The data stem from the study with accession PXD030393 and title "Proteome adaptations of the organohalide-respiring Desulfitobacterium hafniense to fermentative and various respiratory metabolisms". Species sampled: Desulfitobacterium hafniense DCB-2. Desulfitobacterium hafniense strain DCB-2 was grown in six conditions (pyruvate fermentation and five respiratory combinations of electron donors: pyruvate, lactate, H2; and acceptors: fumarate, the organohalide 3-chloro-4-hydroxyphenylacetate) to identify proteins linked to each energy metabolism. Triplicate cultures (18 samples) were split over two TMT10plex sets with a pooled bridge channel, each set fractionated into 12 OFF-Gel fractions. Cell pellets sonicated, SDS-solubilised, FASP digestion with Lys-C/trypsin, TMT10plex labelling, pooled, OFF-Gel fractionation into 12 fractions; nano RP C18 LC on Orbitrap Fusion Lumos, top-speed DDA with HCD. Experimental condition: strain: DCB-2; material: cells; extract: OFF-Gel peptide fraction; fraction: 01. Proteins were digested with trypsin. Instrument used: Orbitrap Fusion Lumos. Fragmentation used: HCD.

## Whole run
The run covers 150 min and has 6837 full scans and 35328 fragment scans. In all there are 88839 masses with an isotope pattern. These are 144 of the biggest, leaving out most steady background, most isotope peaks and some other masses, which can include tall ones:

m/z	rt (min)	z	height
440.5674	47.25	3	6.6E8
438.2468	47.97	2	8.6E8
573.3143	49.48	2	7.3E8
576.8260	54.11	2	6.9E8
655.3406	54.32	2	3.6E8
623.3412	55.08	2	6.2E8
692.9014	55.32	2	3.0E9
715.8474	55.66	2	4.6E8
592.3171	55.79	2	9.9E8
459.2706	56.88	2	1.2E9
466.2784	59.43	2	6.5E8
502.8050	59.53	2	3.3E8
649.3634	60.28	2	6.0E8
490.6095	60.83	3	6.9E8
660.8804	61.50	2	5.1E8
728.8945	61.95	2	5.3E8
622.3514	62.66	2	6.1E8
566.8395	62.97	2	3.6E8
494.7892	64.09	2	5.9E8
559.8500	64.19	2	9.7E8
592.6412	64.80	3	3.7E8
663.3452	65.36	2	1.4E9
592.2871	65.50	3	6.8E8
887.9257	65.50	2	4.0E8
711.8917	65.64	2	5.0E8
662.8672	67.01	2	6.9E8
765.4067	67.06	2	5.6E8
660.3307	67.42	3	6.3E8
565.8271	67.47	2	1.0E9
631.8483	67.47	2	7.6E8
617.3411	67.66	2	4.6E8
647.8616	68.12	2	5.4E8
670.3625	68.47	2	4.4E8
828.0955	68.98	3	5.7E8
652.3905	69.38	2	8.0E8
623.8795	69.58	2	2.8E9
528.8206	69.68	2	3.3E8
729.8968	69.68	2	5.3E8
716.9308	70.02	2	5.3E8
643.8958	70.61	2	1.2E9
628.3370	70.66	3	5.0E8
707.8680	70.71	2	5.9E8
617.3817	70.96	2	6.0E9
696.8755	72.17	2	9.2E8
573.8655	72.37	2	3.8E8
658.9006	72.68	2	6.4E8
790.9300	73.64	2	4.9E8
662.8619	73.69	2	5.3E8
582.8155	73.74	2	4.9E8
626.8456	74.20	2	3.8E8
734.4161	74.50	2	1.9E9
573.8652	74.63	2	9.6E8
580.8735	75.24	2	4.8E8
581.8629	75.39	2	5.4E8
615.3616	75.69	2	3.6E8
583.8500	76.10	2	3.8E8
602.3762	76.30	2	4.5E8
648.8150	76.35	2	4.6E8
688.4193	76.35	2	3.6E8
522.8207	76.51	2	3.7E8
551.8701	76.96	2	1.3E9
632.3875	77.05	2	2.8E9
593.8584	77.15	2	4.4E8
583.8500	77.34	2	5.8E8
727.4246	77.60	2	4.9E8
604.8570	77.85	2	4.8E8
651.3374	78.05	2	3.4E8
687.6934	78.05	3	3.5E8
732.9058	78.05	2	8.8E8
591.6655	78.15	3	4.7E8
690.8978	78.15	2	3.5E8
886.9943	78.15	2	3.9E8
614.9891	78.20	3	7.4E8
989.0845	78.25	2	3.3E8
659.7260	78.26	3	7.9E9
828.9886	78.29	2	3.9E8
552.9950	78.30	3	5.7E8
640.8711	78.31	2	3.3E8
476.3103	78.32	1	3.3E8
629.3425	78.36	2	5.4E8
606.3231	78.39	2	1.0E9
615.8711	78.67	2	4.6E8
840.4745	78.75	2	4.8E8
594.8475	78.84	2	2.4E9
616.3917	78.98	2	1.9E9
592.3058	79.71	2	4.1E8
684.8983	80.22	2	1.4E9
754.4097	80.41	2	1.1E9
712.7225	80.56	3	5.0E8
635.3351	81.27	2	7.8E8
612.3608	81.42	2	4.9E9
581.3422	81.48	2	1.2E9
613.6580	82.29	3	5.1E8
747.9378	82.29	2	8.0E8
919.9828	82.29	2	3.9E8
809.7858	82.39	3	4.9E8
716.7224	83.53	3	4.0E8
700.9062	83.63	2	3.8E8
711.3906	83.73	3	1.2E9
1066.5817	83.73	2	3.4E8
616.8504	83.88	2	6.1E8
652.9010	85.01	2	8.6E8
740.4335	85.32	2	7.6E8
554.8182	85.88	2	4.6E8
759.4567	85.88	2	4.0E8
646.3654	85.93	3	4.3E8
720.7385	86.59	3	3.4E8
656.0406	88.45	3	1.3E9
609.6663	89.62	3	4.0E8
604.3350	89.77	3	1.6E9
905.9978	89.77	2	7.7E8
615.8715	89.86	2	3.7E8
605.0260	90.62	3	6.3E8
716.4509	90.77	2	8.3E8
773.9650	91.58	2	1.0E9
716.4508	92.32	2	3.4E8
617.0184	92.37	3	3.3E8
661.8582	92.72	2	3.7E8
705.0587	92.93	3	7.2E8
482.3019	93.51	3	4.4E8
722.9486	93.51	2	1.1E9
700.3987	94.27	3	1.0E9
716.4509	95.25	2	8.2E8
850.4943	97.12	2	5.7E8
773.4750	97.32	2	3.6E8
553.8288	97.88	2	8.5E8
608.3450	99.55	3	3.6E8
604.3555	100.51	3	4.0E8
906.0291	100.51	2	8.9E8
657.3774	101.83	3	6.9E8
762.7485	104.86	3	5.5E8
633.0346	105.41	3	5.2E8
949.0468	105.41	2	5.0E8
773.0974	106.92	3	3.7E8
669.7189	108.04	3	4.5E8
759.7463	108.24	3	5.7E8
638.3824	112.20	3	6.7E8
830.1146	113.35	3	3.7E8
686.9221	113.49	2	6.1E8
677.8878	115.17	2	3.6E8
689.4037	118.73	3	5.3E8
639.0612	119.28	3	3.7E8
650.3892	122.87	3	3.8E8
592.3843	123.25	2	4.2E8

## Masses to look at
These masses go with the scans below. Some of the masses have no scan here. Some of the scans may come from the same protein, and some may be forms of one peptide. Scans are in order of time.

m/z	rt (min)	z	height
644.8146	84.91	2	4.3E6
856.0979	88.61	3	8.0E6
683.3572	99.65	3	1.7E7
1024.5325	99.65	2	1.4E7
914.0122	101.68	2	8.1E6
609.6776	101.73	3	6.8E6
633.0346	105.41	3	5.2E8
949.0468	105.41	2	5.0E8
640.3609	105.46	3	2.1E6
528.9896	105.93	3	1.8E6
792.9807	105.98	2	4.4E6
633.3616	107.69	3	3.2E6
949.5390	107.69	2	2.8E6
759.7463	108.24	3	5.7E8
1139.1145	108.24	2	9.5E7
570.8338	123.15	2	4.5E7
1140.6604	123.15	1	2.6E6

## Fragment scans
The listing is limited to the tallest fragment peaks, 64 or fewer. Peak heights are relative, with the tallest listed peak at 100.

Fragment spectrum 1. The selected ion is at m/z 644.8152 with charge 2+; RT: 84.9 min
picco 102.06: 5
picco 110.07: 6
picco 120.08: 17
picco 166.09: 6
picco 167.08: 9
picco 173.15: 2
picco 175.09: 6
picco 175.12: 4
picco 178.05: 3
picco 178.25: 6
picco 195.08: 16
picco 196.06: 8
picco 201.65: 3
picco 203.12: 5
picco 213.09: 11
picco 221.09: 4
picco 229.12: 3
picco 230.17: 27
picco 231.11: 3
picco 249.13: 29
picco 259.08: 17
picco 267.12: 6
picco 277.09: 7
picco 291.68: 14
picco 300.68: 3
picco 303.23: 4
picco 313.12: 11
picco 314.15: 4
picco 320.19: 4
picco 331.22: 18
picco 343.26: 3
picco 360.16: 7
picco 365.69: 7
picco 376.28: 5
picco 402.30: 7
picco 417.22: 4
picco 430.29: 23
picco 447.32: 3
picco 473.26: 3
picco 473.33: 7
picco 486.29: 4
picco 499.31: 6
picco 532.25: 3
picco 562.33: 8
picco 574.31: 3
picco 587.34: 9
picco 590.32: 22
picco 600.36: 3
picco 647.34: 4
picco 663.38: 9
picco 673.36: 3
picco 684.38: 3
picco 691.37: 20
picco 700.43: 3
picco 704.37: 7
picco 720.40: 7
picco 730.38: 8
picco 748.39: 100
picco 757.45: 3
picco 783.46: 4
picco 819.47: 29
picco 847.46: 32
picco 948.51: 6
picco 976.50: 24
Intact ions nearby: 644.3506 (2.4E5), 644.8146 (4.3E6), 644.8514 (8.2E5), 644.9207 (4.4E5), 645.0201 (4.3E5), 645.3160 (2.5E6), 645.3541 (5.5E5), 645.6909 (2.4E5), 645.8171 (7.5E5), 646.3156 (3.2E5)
Assignment: (tmt)-TVC(cam)TGVEM(ox)F [very high, 99%]
From: Elongation factor Tu (tuf, B8G1W4)
Fragment ions: 166.09 -> y1+, 313.12 -> y2+, 331.22 -> b1+, 430.29 -> b2+, 590.32 -> b3+, 691.37 -> b4+, 748.39 -> b5+, 847.46 -> b6+, 976.50 -> b7+, 249.13 -> y2-CH4SO+, 673.36 -> b4-H2O+, 730.38 -> b5-H2O+, 303.23 -> a1+, 402.30 -> a2+, 562.33 -> a3+, 663.38 -> a4+, 720.40 -> a5+, 819.47 -> a6+, 948.51 -> a7+, 229.12 -> int VE, 259.08 -> int EM(ox)-H2O, 277.09 -> int EM(ox), 102.06 -> E immonium, 120.08 -> F immonium, 230.17 -> intact tag

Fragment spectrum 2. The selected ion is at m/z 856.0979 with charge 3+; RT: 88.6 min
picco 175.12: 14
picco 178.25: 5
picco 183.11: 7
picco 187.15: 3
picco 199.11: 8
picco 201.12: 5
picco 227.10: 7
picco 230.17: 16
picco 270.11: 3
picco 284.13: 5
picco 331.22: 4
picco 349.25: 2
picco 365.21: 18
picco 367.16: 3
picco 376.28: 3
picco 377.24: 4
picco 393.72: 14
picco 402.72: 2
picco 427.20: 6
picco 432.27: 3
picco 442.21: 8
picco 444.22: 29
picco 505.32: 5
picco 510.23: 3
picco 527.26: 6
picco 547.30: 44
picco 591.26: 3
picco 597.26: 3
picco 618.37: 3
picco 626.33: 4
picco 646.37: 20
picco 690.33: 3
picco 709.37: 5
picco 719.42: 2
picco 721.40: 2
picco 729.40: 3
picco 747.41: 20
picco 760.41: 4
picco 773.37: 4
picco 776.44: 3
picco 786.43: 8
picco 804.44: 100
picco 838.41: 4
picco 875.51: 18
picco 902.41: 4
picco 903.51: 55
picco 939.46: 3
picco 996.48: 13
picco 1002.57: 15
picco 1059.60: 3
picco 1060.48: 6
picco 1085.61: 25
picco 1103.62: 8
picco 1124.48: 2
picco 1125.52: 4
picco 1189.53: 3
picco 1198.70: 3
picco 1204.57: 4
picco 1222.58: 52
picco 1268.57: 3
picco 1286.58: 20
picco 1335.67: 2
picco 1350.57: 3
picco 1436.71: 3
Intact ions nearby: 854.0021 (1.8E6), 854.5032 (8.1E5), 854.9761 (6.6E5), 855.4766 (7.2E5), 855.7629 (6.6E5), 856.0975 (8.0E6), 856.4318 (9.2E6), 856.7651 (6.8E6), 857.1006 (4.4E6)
Assignment: (tmt)-TTDVTGVVTLPEGTEM(ox)VM(ox)PGDR [very high, 99%]
From: Elongation factor Tu (tuf, B8G1W4)
Fragment ions: 175.12 -> y1+, 444.22 -> y4+, 591.26 -> y5+, 690.33 -> y6+, 1124.48 -> y10+, 1350.57 -> y12+, 331.22 -> b1+, 432.27 -> b2+, 547.30 -> b3+, 646.37 -> b4+, 747.41 -> b5+, 804.44 -> b6+, 903.51 -> b7+, 1002.57 -> b8+, 1103.62 -> b9+, 427.20 -> y4-NH3+, 527.26 -> y5-CH4SO+, 626.33 -> y6-CH4SO+, 773.37 -> y7-CH4SO+, 902.41 -> y8-CH4SO+, 1060.48 -> y10-CH4SO+, 1189.53 -> y11-CH4SO+, 1286.58 -> y12-CH4SO+, 729.40 -> b5-H2O+, 786.43 -> b6-H2O+, 1085.61 -> b9-H2O+, 1198.70 -> b10-H2O+, 618.37 -> a4+, 719.42 -> a5+, 776.44 -> a6+, 875.51 -> a7+, 183.11 -> int VT-H2O, 199.11 -> int PE-CO, 201.12 -> int VT, 227.10 -> int PE, 270.11 -> int PGD, 284.13 -> int PEG, 230.17 -> intact tag

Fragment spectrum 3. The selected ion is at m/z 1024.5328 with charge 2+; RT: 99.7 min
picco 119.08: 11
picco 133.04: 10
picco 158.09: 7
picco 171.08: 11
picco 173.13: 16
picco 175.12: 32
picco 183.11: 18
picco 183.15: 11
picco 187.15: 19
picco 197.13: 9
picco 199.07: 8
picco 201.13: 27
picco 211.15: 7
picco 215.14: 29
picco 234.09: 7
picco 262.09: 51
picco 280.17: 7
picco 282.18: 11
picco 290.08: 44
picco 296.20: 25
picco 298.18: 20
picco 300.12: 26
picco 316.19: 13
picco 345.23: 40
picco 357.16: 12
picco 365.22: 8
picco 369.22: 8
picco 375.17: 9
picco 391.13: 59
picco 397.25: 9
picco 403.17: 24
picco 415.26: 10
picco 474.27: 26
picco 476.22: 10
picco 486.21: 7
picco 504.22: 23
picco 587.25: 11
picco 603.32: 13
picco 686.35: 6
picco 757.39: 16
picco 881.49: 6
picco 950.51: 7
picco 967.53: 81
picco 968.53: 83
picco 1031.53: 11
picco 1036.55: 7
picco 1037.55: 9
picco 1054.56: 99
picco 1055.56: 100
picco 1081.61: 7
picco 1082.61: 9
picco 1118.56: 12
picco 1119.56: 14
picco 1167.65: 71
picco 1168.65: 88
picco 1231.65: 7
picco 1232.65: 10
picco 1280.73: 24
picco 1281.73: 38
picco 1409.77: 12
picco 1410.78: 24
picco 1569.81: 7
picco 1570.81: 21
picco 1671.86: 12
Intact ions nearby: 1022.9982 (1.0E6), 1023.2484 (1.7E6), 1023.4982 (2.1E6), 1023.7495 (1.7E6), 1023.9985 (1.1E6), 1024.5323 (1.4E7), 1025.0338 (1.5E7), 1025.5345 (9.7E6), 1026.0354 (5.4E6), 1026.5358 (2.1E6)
Assignment: VTITC(cam)EIISPIAM(ox)EEGLR [high, 90%]; or VTITC(cam)EIISP(ox)IAMEEGLR [very low, 10%]
From: Elongation factor Tu (tuf, B8G1W4)
Fragment ions (best match): 175.12 -> y1+, 345.23 -> y3+, 474.27 -> y4+, 603.32 -> y5+, 1031.53 -> y9+, 1118.56 -> y10+, 1231.65 -> y11+, 201.13 -> b2+, 415.26 -> b4+, 158.09 -> y1-NH3+, 686.35 -> y6-CH4SO+, 757.39 -> y7-CH4SO+, 967.53 -> y9-CH4SO+, 1054.56 -> y10-CH4SO+, 1167.65 -> y11-CH4SO+, 1280.73 -> y12-CH4SO+, 1409.77 -> y13-CH4SO+, 1569.81 -> y14-CH4SO+, 183.11 -> b2-H2O+, 296.20 -> b3-H2O+, 397.25 -> b4-H2O+, 173.13 -> a2+, 133.04 -> C(cam) immonium, 968.53 -> y9-CH4SO+ isotope, 1055.56 -> y10-CH4SO+ isotope, 1119.56 -> y10+ isotope, 1168.65 -> y11-CH4SO+ isotope, 1232.65 -> y11+ isotope, 1281.73 -> y12-CH4SO+ isotope

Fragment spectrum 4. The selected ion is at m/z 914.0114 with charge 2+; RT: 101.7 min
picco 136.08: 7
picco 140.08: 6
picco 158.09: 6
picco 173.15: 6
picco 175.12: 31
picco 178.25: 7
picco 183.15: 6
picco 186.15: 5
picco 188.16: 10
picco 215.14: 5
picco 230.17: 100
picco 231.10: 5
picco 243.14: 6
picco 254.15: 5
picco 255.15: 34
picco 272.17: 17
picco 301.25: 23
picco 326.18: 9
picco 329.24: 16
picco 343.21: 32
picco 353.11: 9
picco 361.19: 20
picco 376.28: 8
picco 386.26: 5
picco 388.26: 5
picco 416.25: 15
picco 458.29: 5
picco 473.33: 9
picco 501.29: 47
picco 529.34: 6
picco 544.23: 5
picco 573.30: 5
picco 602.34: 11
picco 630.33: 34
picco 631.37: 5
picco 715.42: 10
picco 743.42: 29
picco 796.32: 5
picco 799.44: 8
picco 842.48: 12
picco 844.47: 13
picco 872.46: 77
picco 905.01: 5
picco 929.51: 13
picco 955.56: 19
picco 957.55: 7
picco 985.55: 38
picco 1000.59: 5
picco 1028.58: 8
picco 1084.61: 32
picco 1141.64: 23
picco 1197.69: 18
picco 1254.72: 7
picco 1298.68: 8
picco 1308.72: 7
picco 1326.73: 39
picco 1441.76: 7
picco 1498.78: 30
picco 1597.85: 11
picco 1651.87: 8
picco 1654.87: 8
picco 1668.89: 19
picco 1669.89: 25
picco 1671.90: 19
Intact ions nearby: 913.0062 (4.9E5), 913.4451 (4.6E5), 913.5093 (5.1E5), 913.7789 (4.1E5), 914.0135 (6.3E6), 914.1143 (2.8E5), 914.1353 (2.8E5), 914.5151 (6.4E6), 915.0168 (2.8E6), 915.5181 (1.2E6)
Assignment: (tmt)-VGDEIEIVGLTEAPR [very high, 99%]
From: Elongation factor Tu (tuf, B8G1W4)
Fragment ions: 175.12 -> y1+, 272.17 -> y2+, 343.21 -> y3+, 573.30 -> y5+, 842.48 -> y8+, 955.56 -> y9+, 1197.69 -> y11+, 1326.73 -> y12+, 1441.76 -> y13+, 1498.78 -> y14+, 329.24 -> b1+, 386.26 -> b2+, 501.29 -> b3+, 630.33 -> b4+, 743.42 -> b5+, 872.46 -> b6+, 985.55 -> b7+, 1084.61 -> b8+, 1141.64 -> b9+, 1254.72 -> b10+, 158.09 -> y1-NH3+, 255.15 -> y2-NH3+, 326.18 -> y3-NH3+, 1308.72 -> y12-H2O+, 301.25 -> a1+, 602.34 -> a4+, 715.42 -> a5+, 844.47 -> a6+, 957.55 -> a7+, 905.01 -> precursor-H2O++, 215.14 -> int LT, 231.10 -> int TE, 243.14 -> int EI, 230.17 -> intact tag

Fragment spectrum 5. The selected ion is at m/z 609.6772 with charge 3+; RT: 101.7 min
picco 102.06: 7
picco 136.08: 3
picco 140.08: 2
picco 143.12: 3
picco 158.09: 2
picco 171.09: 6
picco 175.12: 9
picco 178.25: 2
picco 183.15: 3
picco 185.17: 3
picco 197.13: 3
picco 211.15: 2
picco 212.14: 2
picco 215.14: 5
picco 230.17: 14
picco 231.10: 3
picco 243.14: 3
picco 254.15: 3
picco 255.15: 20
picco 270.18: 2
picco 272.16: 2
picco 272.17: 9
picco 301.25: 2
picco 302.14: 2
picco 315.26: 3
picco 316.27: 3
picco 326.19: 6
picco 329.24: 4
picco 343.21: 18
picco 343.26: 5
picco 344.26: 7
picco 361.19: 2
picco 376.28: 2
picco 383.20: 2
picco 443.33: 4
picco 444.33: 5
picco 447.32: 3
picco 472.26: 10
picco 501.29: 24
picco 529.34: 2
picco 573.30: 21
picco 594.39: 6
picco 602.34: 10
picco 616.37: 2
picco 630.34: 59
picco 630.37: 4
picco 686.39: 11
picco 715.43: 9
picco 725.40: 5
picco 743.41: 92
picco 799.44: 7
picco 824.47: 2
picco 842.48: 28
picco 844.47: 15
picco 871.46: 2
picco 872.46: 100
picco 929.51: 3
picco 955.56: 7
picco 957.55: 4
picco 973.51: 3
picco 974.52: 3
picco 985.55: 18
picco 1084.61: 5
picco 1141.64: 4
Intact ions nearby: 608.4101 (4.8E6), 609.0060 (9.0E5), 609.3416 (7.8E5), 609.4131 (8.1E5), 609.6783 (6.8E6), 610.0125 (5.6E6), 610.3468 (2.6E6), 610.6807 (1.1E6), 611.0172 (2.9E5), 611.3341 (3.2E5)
The same neutral mass as scan 4, at another charge and at about the same time. Shared peaks include scan 4's b8+, b9+, y1+, y2+, y3+, y5+, y8+ and y9+.
Assignment: (tmt)-VGDEIEIVGLTEAPR [very high, 99%]
From: Elongation factor Tu (tuf, B8G1W4)
Fragment ions: 175.12 -> y1+, 272.17 -> y2+, 343.21 -> y3+, 472.26 -> y4+, 573.30 -> y5+, 686.39 -> y6+, 842.48 -> y8+, 955.56 -> y9+, 329.24 -> b1+, 501.29 -> b3+, 630.34 -> b4+, 743.41 -> b5+, 872.46 -> b6+, 985.55 -> b7+, 1084.61 -> b8+, 1141.64 -> b9+, 158.09 -> y1-NH3+, 255.15 -> y2-NH3+, 326.19 -> y3-NH3+, 824.47 -> y8-H2O+, 301.25 -> a1+, 602.34 -> a4+, 715.43 -> a5+, 844.47 -> a6+, 957.55 -> a7+, 197.13 -> int LT-H2O, 215.14 -> int LT, 231.10 -> int TE, 243.14 -> int EI, 254.15 -> int GLT-H2O, 270.18 -> int IVG, 272.16 -> int GLT, 302.14 -> int TEA, 102.06 -> E immonium, 230.17 -> intact tag

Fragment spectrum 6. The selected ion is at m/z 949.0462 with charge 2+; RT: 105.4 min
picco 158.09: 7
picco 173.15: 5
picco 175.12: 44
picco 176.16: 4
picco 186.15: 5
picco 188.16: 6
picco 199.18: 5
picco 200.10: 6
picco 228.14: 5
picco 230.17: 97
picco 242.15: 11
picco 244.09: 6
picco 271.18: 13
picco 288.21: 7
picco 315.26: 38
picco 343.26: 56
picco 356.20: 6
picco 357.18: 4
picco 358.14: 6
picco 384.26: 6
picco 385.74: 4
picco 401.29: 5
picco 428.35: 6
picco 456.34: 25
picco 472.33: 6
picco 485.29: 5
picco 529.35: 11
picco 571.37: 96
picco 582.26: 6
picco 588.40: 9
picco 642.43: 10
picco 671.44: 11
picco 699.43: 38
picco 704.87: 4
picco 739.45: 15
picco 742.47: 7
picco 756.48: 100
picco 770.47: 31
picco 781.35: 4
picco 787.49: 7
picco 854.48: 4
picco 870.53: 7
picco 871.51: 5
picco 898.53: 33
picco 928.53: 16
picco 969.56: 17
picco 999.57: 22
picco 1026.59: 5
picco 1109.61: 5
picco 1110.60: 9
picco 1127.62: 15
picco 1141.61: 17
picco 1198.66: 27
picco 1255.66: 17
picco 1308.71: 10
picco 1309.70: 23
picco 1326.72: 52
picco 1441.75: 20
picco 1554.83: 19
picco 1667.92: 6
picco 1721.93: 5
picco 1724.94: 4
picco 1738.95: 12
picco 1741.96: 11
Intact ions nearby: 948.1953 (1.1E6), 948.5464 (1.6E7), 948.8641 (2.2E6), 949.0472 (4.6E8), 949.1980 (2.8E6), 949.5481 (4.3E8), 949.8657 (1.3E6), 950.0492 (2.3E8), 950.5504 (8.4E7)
Assignment: (tmt)-LLDQAQAGDNIGALLR [very high, 99%]
From: Elongation factor Tu (tuf, B8G1W4)
Fragment ions: 175.12 -> y1+, 288.21 -> y2+, 401.29 -> y3+, 472.33 -> y4+, 529.35 -> y5+, 642.43 -> y6+, 756.48 -> y7+, 871.51 -> y8+, 928.53 -> y9+, 999.57 -> y10+, 1127.62 -> y11+, 1198.66 -> y12+, 1326.72 -> y13+, 1441.75 -> y14+, 1554.83 -> y15+, 343.26 -> b1+, 456.34 -> b2+, 571.37 -> b3+, 699.43 -> b4+, 770.47 -> b5+, 898.53 -> b6+, 969.56 -> b7+, 1026.59 -> b8+, 1141.61 -> b9+, 1255.66 -> b10+, 158.09 -> y1-NH3+, 271.18 -> y2-NH3+, 384.26 -> y3-NH3+, 739.45 -> y7-NH3+, 854.48 -> y8-NH3+, 1109.61 -> y11-H2O+, 1110.60 -> y11-NH3+, 1308.71 -> y13-H2O+, 1309.70 -> y13-NH3+, 315.26 -> a1+, 428.35 -> a2+, 671.44 -> a4+, 742.47 -> a5+, 870.53 -> a6+, 200.10 -> int QA, 228.14 -> int NI, 242.15 -> int IGA, 244.09 -> int DQ, 356.20 -> int NIGA, 357.18 -> int LDQ, 358.14 -> int AGDN, 230.17 -> intact tag

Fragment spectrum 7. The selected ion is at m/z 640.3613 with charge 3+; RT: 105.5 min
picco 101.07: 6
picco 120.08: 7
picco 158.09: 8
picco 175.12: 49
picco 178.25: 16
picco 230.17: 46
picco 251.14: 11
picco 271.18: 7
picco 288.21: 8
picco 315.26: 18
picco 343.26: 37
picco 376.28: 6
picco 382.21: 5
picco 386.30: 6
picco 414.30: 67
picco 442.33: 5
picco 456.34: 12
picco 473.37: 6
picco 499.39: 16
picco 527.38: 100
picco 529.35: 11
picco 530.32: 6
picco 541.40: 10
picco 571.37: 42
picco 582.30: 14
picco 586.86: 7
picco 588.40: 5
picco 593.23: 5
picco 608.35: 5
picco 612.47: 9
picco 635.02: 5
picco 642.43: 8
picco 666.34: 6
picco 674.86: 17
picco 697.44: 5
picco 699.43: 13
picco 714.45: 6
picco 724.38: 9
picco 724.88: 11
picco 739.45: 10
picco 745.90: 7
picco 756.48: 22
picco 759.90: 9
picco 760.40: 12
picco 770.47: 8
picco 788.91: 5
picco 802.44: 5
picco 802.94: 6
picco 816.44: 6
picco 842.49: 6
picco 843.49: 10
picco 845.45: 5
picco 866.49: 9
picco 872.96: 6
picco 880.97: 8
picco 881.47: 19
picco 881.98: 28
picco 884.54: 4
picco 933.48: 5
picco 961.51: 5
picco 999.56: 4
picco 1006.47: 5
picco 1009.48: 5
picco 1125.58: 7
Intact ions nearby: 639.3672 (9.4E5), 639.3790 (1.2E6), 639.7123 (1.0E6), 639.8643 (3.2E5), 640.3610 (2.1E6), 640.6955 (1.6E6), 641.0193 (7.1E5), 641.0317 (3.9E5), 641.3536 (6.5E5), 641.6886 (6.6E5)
Compared with scan 6, the neutral mass is about 21.98 Da heavier. Recurring here: scan 6's b3+, b4+, b5+, y1+, y2+, y5+, y6+ and y7+.
Assignment: (tmt)-LLDQAQAGDNIGALLR and a sodium ion in place of a proton (+21.982 Da), position not fixed by the fragments [high, 90%]
From: Elongation factor Tu (tuf, B8G1W4)
Fragment ions: 175.12 -> y1+, 288.21 -> y2+, 529.35 -> y5+, 642.43 -> y6+, 756.48 -> y7+, 674.86 -> y13++, 788.91 -> y15++, 343.26 -> b1+, 456.34 -> b2+, 571.37 -> b3+, 699.43 -> b4+, 770.47 -> b5+, 158.09 -> y1-NH3+, 271.18 -> y2-NH3+, 739.45 -> y7-NH3+, 933.48 -> y9-NH3+, 666.34 -> y13-NH3++, 315.26 -> a1+, 101.07 -> Q immonium, 230.17 -> intact tag

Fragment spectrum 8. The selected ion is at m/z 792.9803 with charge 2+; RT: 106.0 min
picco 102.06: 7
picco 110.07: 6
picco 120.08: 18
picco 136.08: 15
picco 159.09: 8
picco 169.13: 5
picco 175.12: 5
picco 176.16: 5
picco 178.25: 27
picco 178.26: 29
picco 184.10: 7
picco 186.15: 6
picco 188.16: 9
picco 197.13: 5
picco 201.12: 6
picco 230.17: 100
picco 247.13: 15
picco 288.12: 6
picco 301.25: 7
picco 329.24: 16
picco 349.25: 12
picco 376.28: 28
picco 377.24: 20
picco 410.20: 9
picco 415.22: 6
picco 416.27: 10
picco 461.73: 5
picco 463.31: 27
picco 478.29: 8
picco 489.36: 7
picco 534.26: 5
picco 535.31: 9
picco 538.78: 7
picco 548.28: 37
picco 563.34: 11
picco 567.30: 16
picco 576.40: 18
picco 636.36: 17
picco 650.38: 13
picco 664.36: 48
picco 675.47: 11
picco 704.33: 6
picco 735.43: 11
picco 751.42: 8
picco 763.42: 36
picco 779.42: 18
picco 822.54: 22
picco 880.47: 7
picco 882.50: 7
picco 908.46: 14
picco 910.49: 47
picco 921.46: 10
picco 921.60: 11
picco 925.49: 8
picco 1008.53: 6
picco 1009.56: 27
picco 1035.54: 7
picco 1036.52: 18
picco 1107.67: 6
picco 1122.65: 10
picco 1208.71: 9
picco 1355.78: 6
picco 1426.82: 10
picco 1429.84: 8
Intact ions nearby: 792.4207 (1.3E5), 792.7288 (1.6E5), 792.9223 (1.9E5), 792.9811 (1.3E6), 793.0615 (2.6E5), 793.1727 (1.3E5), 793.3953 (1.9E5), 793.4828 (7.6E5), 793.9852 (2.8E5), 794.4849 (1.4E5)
Assignment: (tmt)-FTGEVFVLSK(tmt) [very high, 99%]
From: Elongation factor Tu (tuf, B8G1W4)
Fragment ions: 376.28 -> y1+, 463.31 -> y2+, 576.40 -> y3+, 675.47 -> y4+, 822.54 -> y5+, 921.60 -> y6+, 1107.67 -> y8+, 1208.71 -> y9+, 377.24 -> b1+, 478.29 -> b2+, 535.31 -> b3+, 664.36 -> b4+, 763.42 -> b5+, 910.49 -> b6+, 1009.56 -> b7+, 1122.65 -> b8+, 349.25 -> a1+, 636.36 -> a4+, 735.43 -> a5+, 882.50 -> a6+, 288.12 -> int TGE, 102.06 -> E immonium, 120.08 -> F immonium, 230.17 -> intact tag

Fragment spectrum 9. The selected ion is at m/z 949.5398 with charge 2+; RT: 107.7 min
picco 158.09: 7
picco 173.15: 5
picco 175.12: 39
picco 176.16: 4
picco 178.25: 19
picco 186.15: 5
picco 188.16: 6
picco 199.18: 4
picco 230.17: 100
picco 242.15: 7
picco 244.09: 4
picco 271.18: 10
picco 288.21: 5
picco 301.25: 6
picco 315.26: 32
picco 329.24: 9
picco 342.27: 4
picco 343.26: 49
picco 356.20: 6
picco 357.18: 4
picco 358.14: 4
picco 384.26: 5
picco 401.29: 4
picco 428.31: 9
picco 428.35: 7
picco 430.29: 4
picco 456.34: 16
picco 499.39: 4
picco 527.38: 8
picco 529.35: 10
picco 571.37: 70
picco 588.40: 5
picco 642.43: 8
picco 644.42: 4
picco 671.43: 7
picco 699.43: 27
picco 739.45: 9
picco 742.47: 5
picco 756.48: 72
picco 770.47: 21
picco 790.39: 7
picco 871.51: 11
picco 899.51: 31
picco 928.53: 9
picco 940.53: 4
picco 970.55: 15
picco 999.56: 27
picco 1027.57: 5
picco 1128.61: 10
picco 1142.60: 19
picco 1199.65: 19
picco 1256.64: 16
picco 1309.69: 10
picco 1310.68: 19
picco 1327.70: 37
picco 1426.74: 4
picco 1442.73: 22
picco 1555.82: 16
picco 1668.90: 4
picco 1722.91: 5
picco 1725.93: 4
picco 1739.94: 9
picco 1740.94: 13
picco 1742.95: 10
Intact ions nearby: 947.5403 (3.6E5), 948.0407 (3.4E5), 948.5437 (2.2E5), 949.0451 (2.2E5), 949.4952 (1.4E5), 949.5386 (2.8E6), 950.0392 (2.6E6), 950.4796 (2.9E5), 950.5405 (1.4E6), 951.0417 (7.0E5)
Compared with scan 6, this peptide measures about 0.99 Da heavier. Recurring here: scan 6's y2+, y3+, y5+, y6+, y7+, y8+, y9+ and y10+. Moved by the same mass: that scan's b6+ to 899.51, b7+ to 970.55, b8+ to 1027.57, b9+ to 1142.60, b10+ to 1256.64.
Assignment: (tmt)-LLDQAQ(deam)AGDNIGALLR [very high, 99%]
From: Elongation factor Tu (tuf, B8G1W4)
Fragment ions: 175.12 -> y1+, 288.21 -> y2+, 401.29 -> y3+, 529.35 -> y5+, 642.43 -> y6+, 756.48 -> y7+, 871.51 -> y8+, 928.53 -> y9+, 999.56 -> y10+, 1128.61 -> y11+, 1199.65 -> y12+, 1327.70 -> y13+, 1442.73 -> y14+, 1555.82 -> y15+, 343.26 -> b1+, 456.34 -> b2+, 571.37 -> b3+, 699.43 -> b4+, 770.47 -> b5+, 899.51 -> b6+, 970.55 -> b7+, 1027.57 -> b8+, 1142.60 -> b9+, 1256.64 -> b10+, 1426.74 -> b12+, 158.09 -> y1-NH3+, 271.18 -> y2-NH3+, 384.26 -> y3-NH3+, 739.45 -> y7-NH3+, 1309.69 -> y13-H2O+, 1310.68 -> y13-NH3+, 315.26 -> a1+, 428.35 -> a2+, 671.43 -> a4+, 742.47 -> a5+, 940.53 -> precursor-H2O++, 242.15 -> int IGA, 244.09 -> int DQ, 356.20 -> int NIGA, 357.18 -> int LDQ, 358.14 -> int AGDN, 230.17 -> intact tag

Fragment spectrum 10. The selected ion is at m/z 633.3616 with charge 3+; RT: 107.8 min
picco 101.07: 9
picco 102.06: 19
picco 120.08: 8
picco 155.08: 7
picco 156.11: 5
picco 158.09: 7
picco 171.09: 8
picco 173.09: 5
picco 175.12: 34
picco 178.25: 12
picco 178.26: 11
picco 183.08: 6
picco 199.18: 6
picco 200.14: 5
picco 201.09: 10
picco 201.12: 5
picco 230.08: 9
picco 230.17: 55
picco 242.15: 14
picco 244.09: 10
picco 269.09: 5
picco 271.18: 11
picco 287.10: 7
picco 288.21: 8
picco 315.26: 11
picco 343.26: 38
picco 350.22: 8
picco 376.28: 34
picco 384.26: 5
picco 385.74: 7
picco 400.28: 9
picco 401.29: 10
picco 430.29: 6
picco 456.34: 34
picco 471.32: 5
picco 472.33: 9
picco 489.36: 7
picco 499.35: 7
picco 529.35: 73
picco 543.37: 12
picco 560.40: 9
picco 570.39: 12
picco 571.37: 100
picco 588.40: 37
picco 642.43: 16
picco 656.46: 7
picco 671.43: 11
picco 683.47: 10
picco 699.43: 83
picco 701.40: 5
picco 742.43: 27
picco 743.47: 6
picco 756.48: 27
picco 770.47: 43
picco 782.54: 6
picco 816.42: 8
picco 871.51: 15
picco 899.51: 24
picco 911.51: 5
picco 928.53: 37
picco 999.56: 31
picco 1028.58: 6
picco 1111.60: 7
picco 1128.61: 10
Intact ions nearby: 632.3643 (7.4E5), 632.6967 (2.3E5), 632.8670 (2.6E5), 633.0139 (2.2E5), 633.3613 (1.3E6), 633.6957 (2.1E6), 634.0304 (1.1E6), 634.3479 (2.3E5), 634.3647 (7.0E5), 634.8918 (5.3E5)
Same neutral mass as scan 9, in a different charge state and at about the same time. Shared peaks include that scan's y3+, y5+, y6+, y7+, y8+, y9+, y10+ and y11+.
Assignment: (tmt)-LLDQAQ(deam)AGDNIGALLR [very high, 99%]
From: Elongation factor Tu (tuf, B8G1W4)
Fragment ions: 175.12 -> y1+, 288.21 -> y2+, 401.29 -> y3+, 472.33 -> y4+, 529.35 -> y5+, 642.43 -> y6+, 756.48 -> y7+, 871.51 -> y8+, 928.53 -> y9+, 999.56 -> y10+, 1128.61 -> y11+, 343.26 -> b1+, 456.34 -> b2+, 571.37 -> b3+, 699.43 -> b4+, 770.47 -> b5+, 899.51 -> b6+, 158.09 -> y1-NH3+, 271.18 -> y2-NH3+, 384.26 -> y3-NH3+, 911.51 -> y9-NH3+, 315.26 -> a1+, 543.37 -> a3+, 671.43 -> a4+, 173.09 -> int AQ(deam)-CO, 201.09 -> int AQ(deam), 230.08 -> int DN, 242.15 -> int IGA, 244.09 -> int DQ, 287.10 -> int GDN, 101.07 -> Q immonium, 230.17 -> intact tag

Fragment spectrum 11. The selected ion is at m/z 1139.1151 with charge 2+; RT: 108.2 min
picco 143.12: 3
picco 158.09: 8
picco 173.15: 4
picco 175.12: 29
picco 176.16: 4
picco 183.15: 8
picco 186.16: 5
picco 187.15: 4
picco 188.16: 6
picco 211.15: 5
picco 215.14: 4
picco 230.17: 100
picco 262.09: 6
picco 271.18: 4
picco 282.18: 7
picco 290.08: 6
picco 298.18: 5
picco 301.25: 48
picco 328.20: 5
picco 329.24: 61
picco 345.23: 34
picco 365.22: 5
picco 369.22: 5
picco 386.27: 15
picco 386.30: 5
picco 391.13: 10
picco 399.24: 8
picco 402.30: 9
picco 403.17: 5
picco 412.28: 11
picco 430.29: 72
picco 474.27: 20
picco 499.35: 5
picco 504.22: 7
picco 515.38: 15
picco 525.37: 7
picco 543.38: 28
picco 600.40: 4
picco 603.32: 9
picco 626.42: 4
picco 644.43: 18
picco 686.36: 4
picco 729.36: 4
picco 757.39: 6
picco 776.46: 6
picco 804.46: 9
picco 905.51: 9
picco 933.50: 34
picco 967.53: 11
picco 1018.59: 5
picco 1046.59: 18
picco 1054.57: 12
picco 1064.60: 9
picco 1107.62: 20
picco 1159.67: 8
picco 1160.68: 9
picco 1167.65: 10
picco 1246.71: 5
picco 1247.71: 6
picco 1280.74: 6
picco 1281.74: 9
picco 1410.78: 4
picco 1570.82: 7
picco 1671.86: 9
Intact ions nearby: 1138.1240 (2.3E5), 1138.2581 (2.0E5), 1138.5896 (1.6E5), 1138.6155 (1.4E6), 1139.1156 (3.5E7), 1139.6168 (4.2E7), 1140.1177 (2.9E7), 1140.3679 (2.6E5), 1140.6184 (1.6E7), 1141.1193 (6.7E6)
Against scan 3, this peptide measures about 229.16 Da heavier. Recurring here: that scan's y1+, y3+, y4+ and y5+. Moved by the same mass: scan 3's b2+ to 430.29, b4+ to 644.43.
Assignment: (tmt)-VTITC(cam)EIISPIAM(ox)EEGLR [very high, 99%]
From: Elongation factor Tu (tuf, B8G1W4)
Fragment ions: 175.12 -> y1+, 345.23 -> y3+, 474.27 -> y4+, 603.32 -> y5+, 329.24 -> b1+, 430.29 -> b2+, 543.38 -> b3+, 644.43 -> b4+, 804.46 -> b5+, 933.50 -> b6+, 1046.59 -> b7+, 1159.67 -> b8+, 1246.71 -> b9+, 158.09 -> y1-NH3+, 271.18 -> y2-NH3+, 328.20 -> y3-NH3+, 686.36 -> y6-CH4SO+, 757.39 -> y7-CH4SO+, 967.53 -> y9-CH4SO+, 1054.57 -> y10-CH4SO+, 1167.65 -> y11-CH4SO+, 1280.74 -> y12-CH4SO+, 412.28 -> b2-H2O+, 525.37 -> b3-H2O+, 626.42 -> b4-H2O+, 301.25 -> a1+, 402.30 -> a2+, 515.38 -> a3+, 776.46 -> a5+, 905.51 -> a6+, 1018.59 -> a7+, 183.15 -> int PI-CO, 187.15 -> int TI-CO, 211.15 -> int PI, 215.14 -> int TI, 262.09 -> int TC(cam), 282.18 -> int PIA, 290.08 -> int C(cam)E, 298.18 -> int ISP, 369.22 -> int SPIA, 391.13 -> int TC(cam)E, 403.17 -> int C(cam)EI, 504.22 -> int ITC(cam)E, 230.17 -> intact tag, 1160.68 -> b8+ isotope, 1247.71 -> b9+ isotope, 1281.74 -> y12-CH4SO+ isotope

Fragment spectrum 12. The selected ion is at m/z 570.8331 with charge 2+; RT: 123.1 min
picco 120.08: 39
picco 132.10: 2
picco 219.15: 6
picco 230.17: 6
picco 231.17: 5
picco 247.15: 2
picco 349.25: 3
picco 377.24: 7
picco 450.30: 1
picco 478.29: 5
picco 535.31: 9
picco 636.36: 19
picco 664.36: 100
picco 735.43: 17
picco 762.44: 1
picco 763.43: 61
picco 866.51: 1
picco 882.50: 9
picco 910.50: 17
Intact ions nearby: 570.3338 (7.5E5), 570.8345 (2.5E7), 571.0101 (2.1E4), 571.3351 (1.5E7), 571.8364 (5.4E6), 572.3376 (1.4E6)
Compared with scan 8, the neutral mass is about 444.29 Da lighter. The peaks in common include that scan's b1+, b2+, b3+, b4+, b5+ and b6+. Shifted by that mass: scan 8's y3+ to 132.10 (y1+ here), y4+ to 231.17 (y2+ here).
Assignment: (tmt)-FTGEVFVL [very high, 99%]
From: Elongation factor Tu (tuf, B8G1W4)
Fragment ions: 132.10 -> y1+, 231.17 -> y2+, 377.24 -> b1+, 478.29 -> b2+, 535.31 -> b3+, 664.36 -> b4+, 763.43 -> b5+, 910.50 -> b6+, 349.25 -> a1+, 450.30 -> a2+, 636.36 -> a4+, 735.43 -> a5+, 882.50 -> a6+, 219.15 -> int VF-CO, 247.15 -> int VF, 120.08 -> F immonium, 230.17 -> intact tag

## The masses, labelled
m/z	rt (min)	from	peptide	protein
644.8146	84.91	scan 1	(tmt)-TVC(cam)TGVEM(ox)F	tuf
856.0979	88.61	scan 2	(tmt)-TTDVTGVVTLPEGTEM(ox)VM(ox)PGDR	tuf
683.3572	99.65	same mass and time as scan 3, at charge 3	VTITC(cam)EIISPIAM(ox)EEGLR (site uncertain)	tuf
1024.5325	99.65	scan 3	VTITC(cam)EIISPIAM(ox)EEGLR (site uncertain)	tuf
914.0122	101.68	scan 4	(tmt)-VGDEIEIVGLTEAPR	tuf
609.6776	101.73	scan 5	(tmt)-VGDEIEIVGLTEAPR	tuf
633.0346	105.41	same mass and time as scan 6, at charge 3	(tmt)-LLDQAQAGDNIGALLR	tuf
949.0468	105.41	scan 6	(tmt)-LLDQAQAGDNIGALLR	tuf
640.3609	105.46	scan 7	(tmt)-LLDQAQAGDNIGALLR, carrying a sodium ion in place of a proton (+21.982 Da) at an undetermined site	tuf
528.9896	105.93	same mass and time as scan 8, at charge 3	(tmt)-FTGEVFVLSK(tmt)	tuf
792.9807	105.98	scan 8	(tmt)-FTGEVFVLSK(tmt)	tuf
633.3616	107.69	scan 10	(tmt)-LLDQAQ(deam)AGDNIGALLR	tuf
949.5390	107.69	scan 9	(tmt)-LLDQAQ(deam)AGDNIGALLR	tuf
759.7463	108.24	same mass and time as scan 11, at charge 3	(tmt)-VTITC(cam)EIISPIAM(ox)EEGLR	tuf
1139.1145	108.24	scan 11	(tmt)-VTITC(cam)EIISPIAM(ox)EEGLR	tuf
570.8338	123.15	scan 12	(tmt)-FTGEVFVL	tuf
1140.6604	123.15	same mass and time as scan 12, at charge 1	(tmt)-FTGEVFVL	tuf

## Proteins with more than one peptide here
- Scans 1, 2, 3, 4, 5, 6, 7, 8, 9, 10, 11 and 12: 7 peptides of Elongation factor Tu (tuf, B8G1W4). These scans cover residues 244-258, 260-268, 271-286, 311-320 and 341-380 of its 400 residues.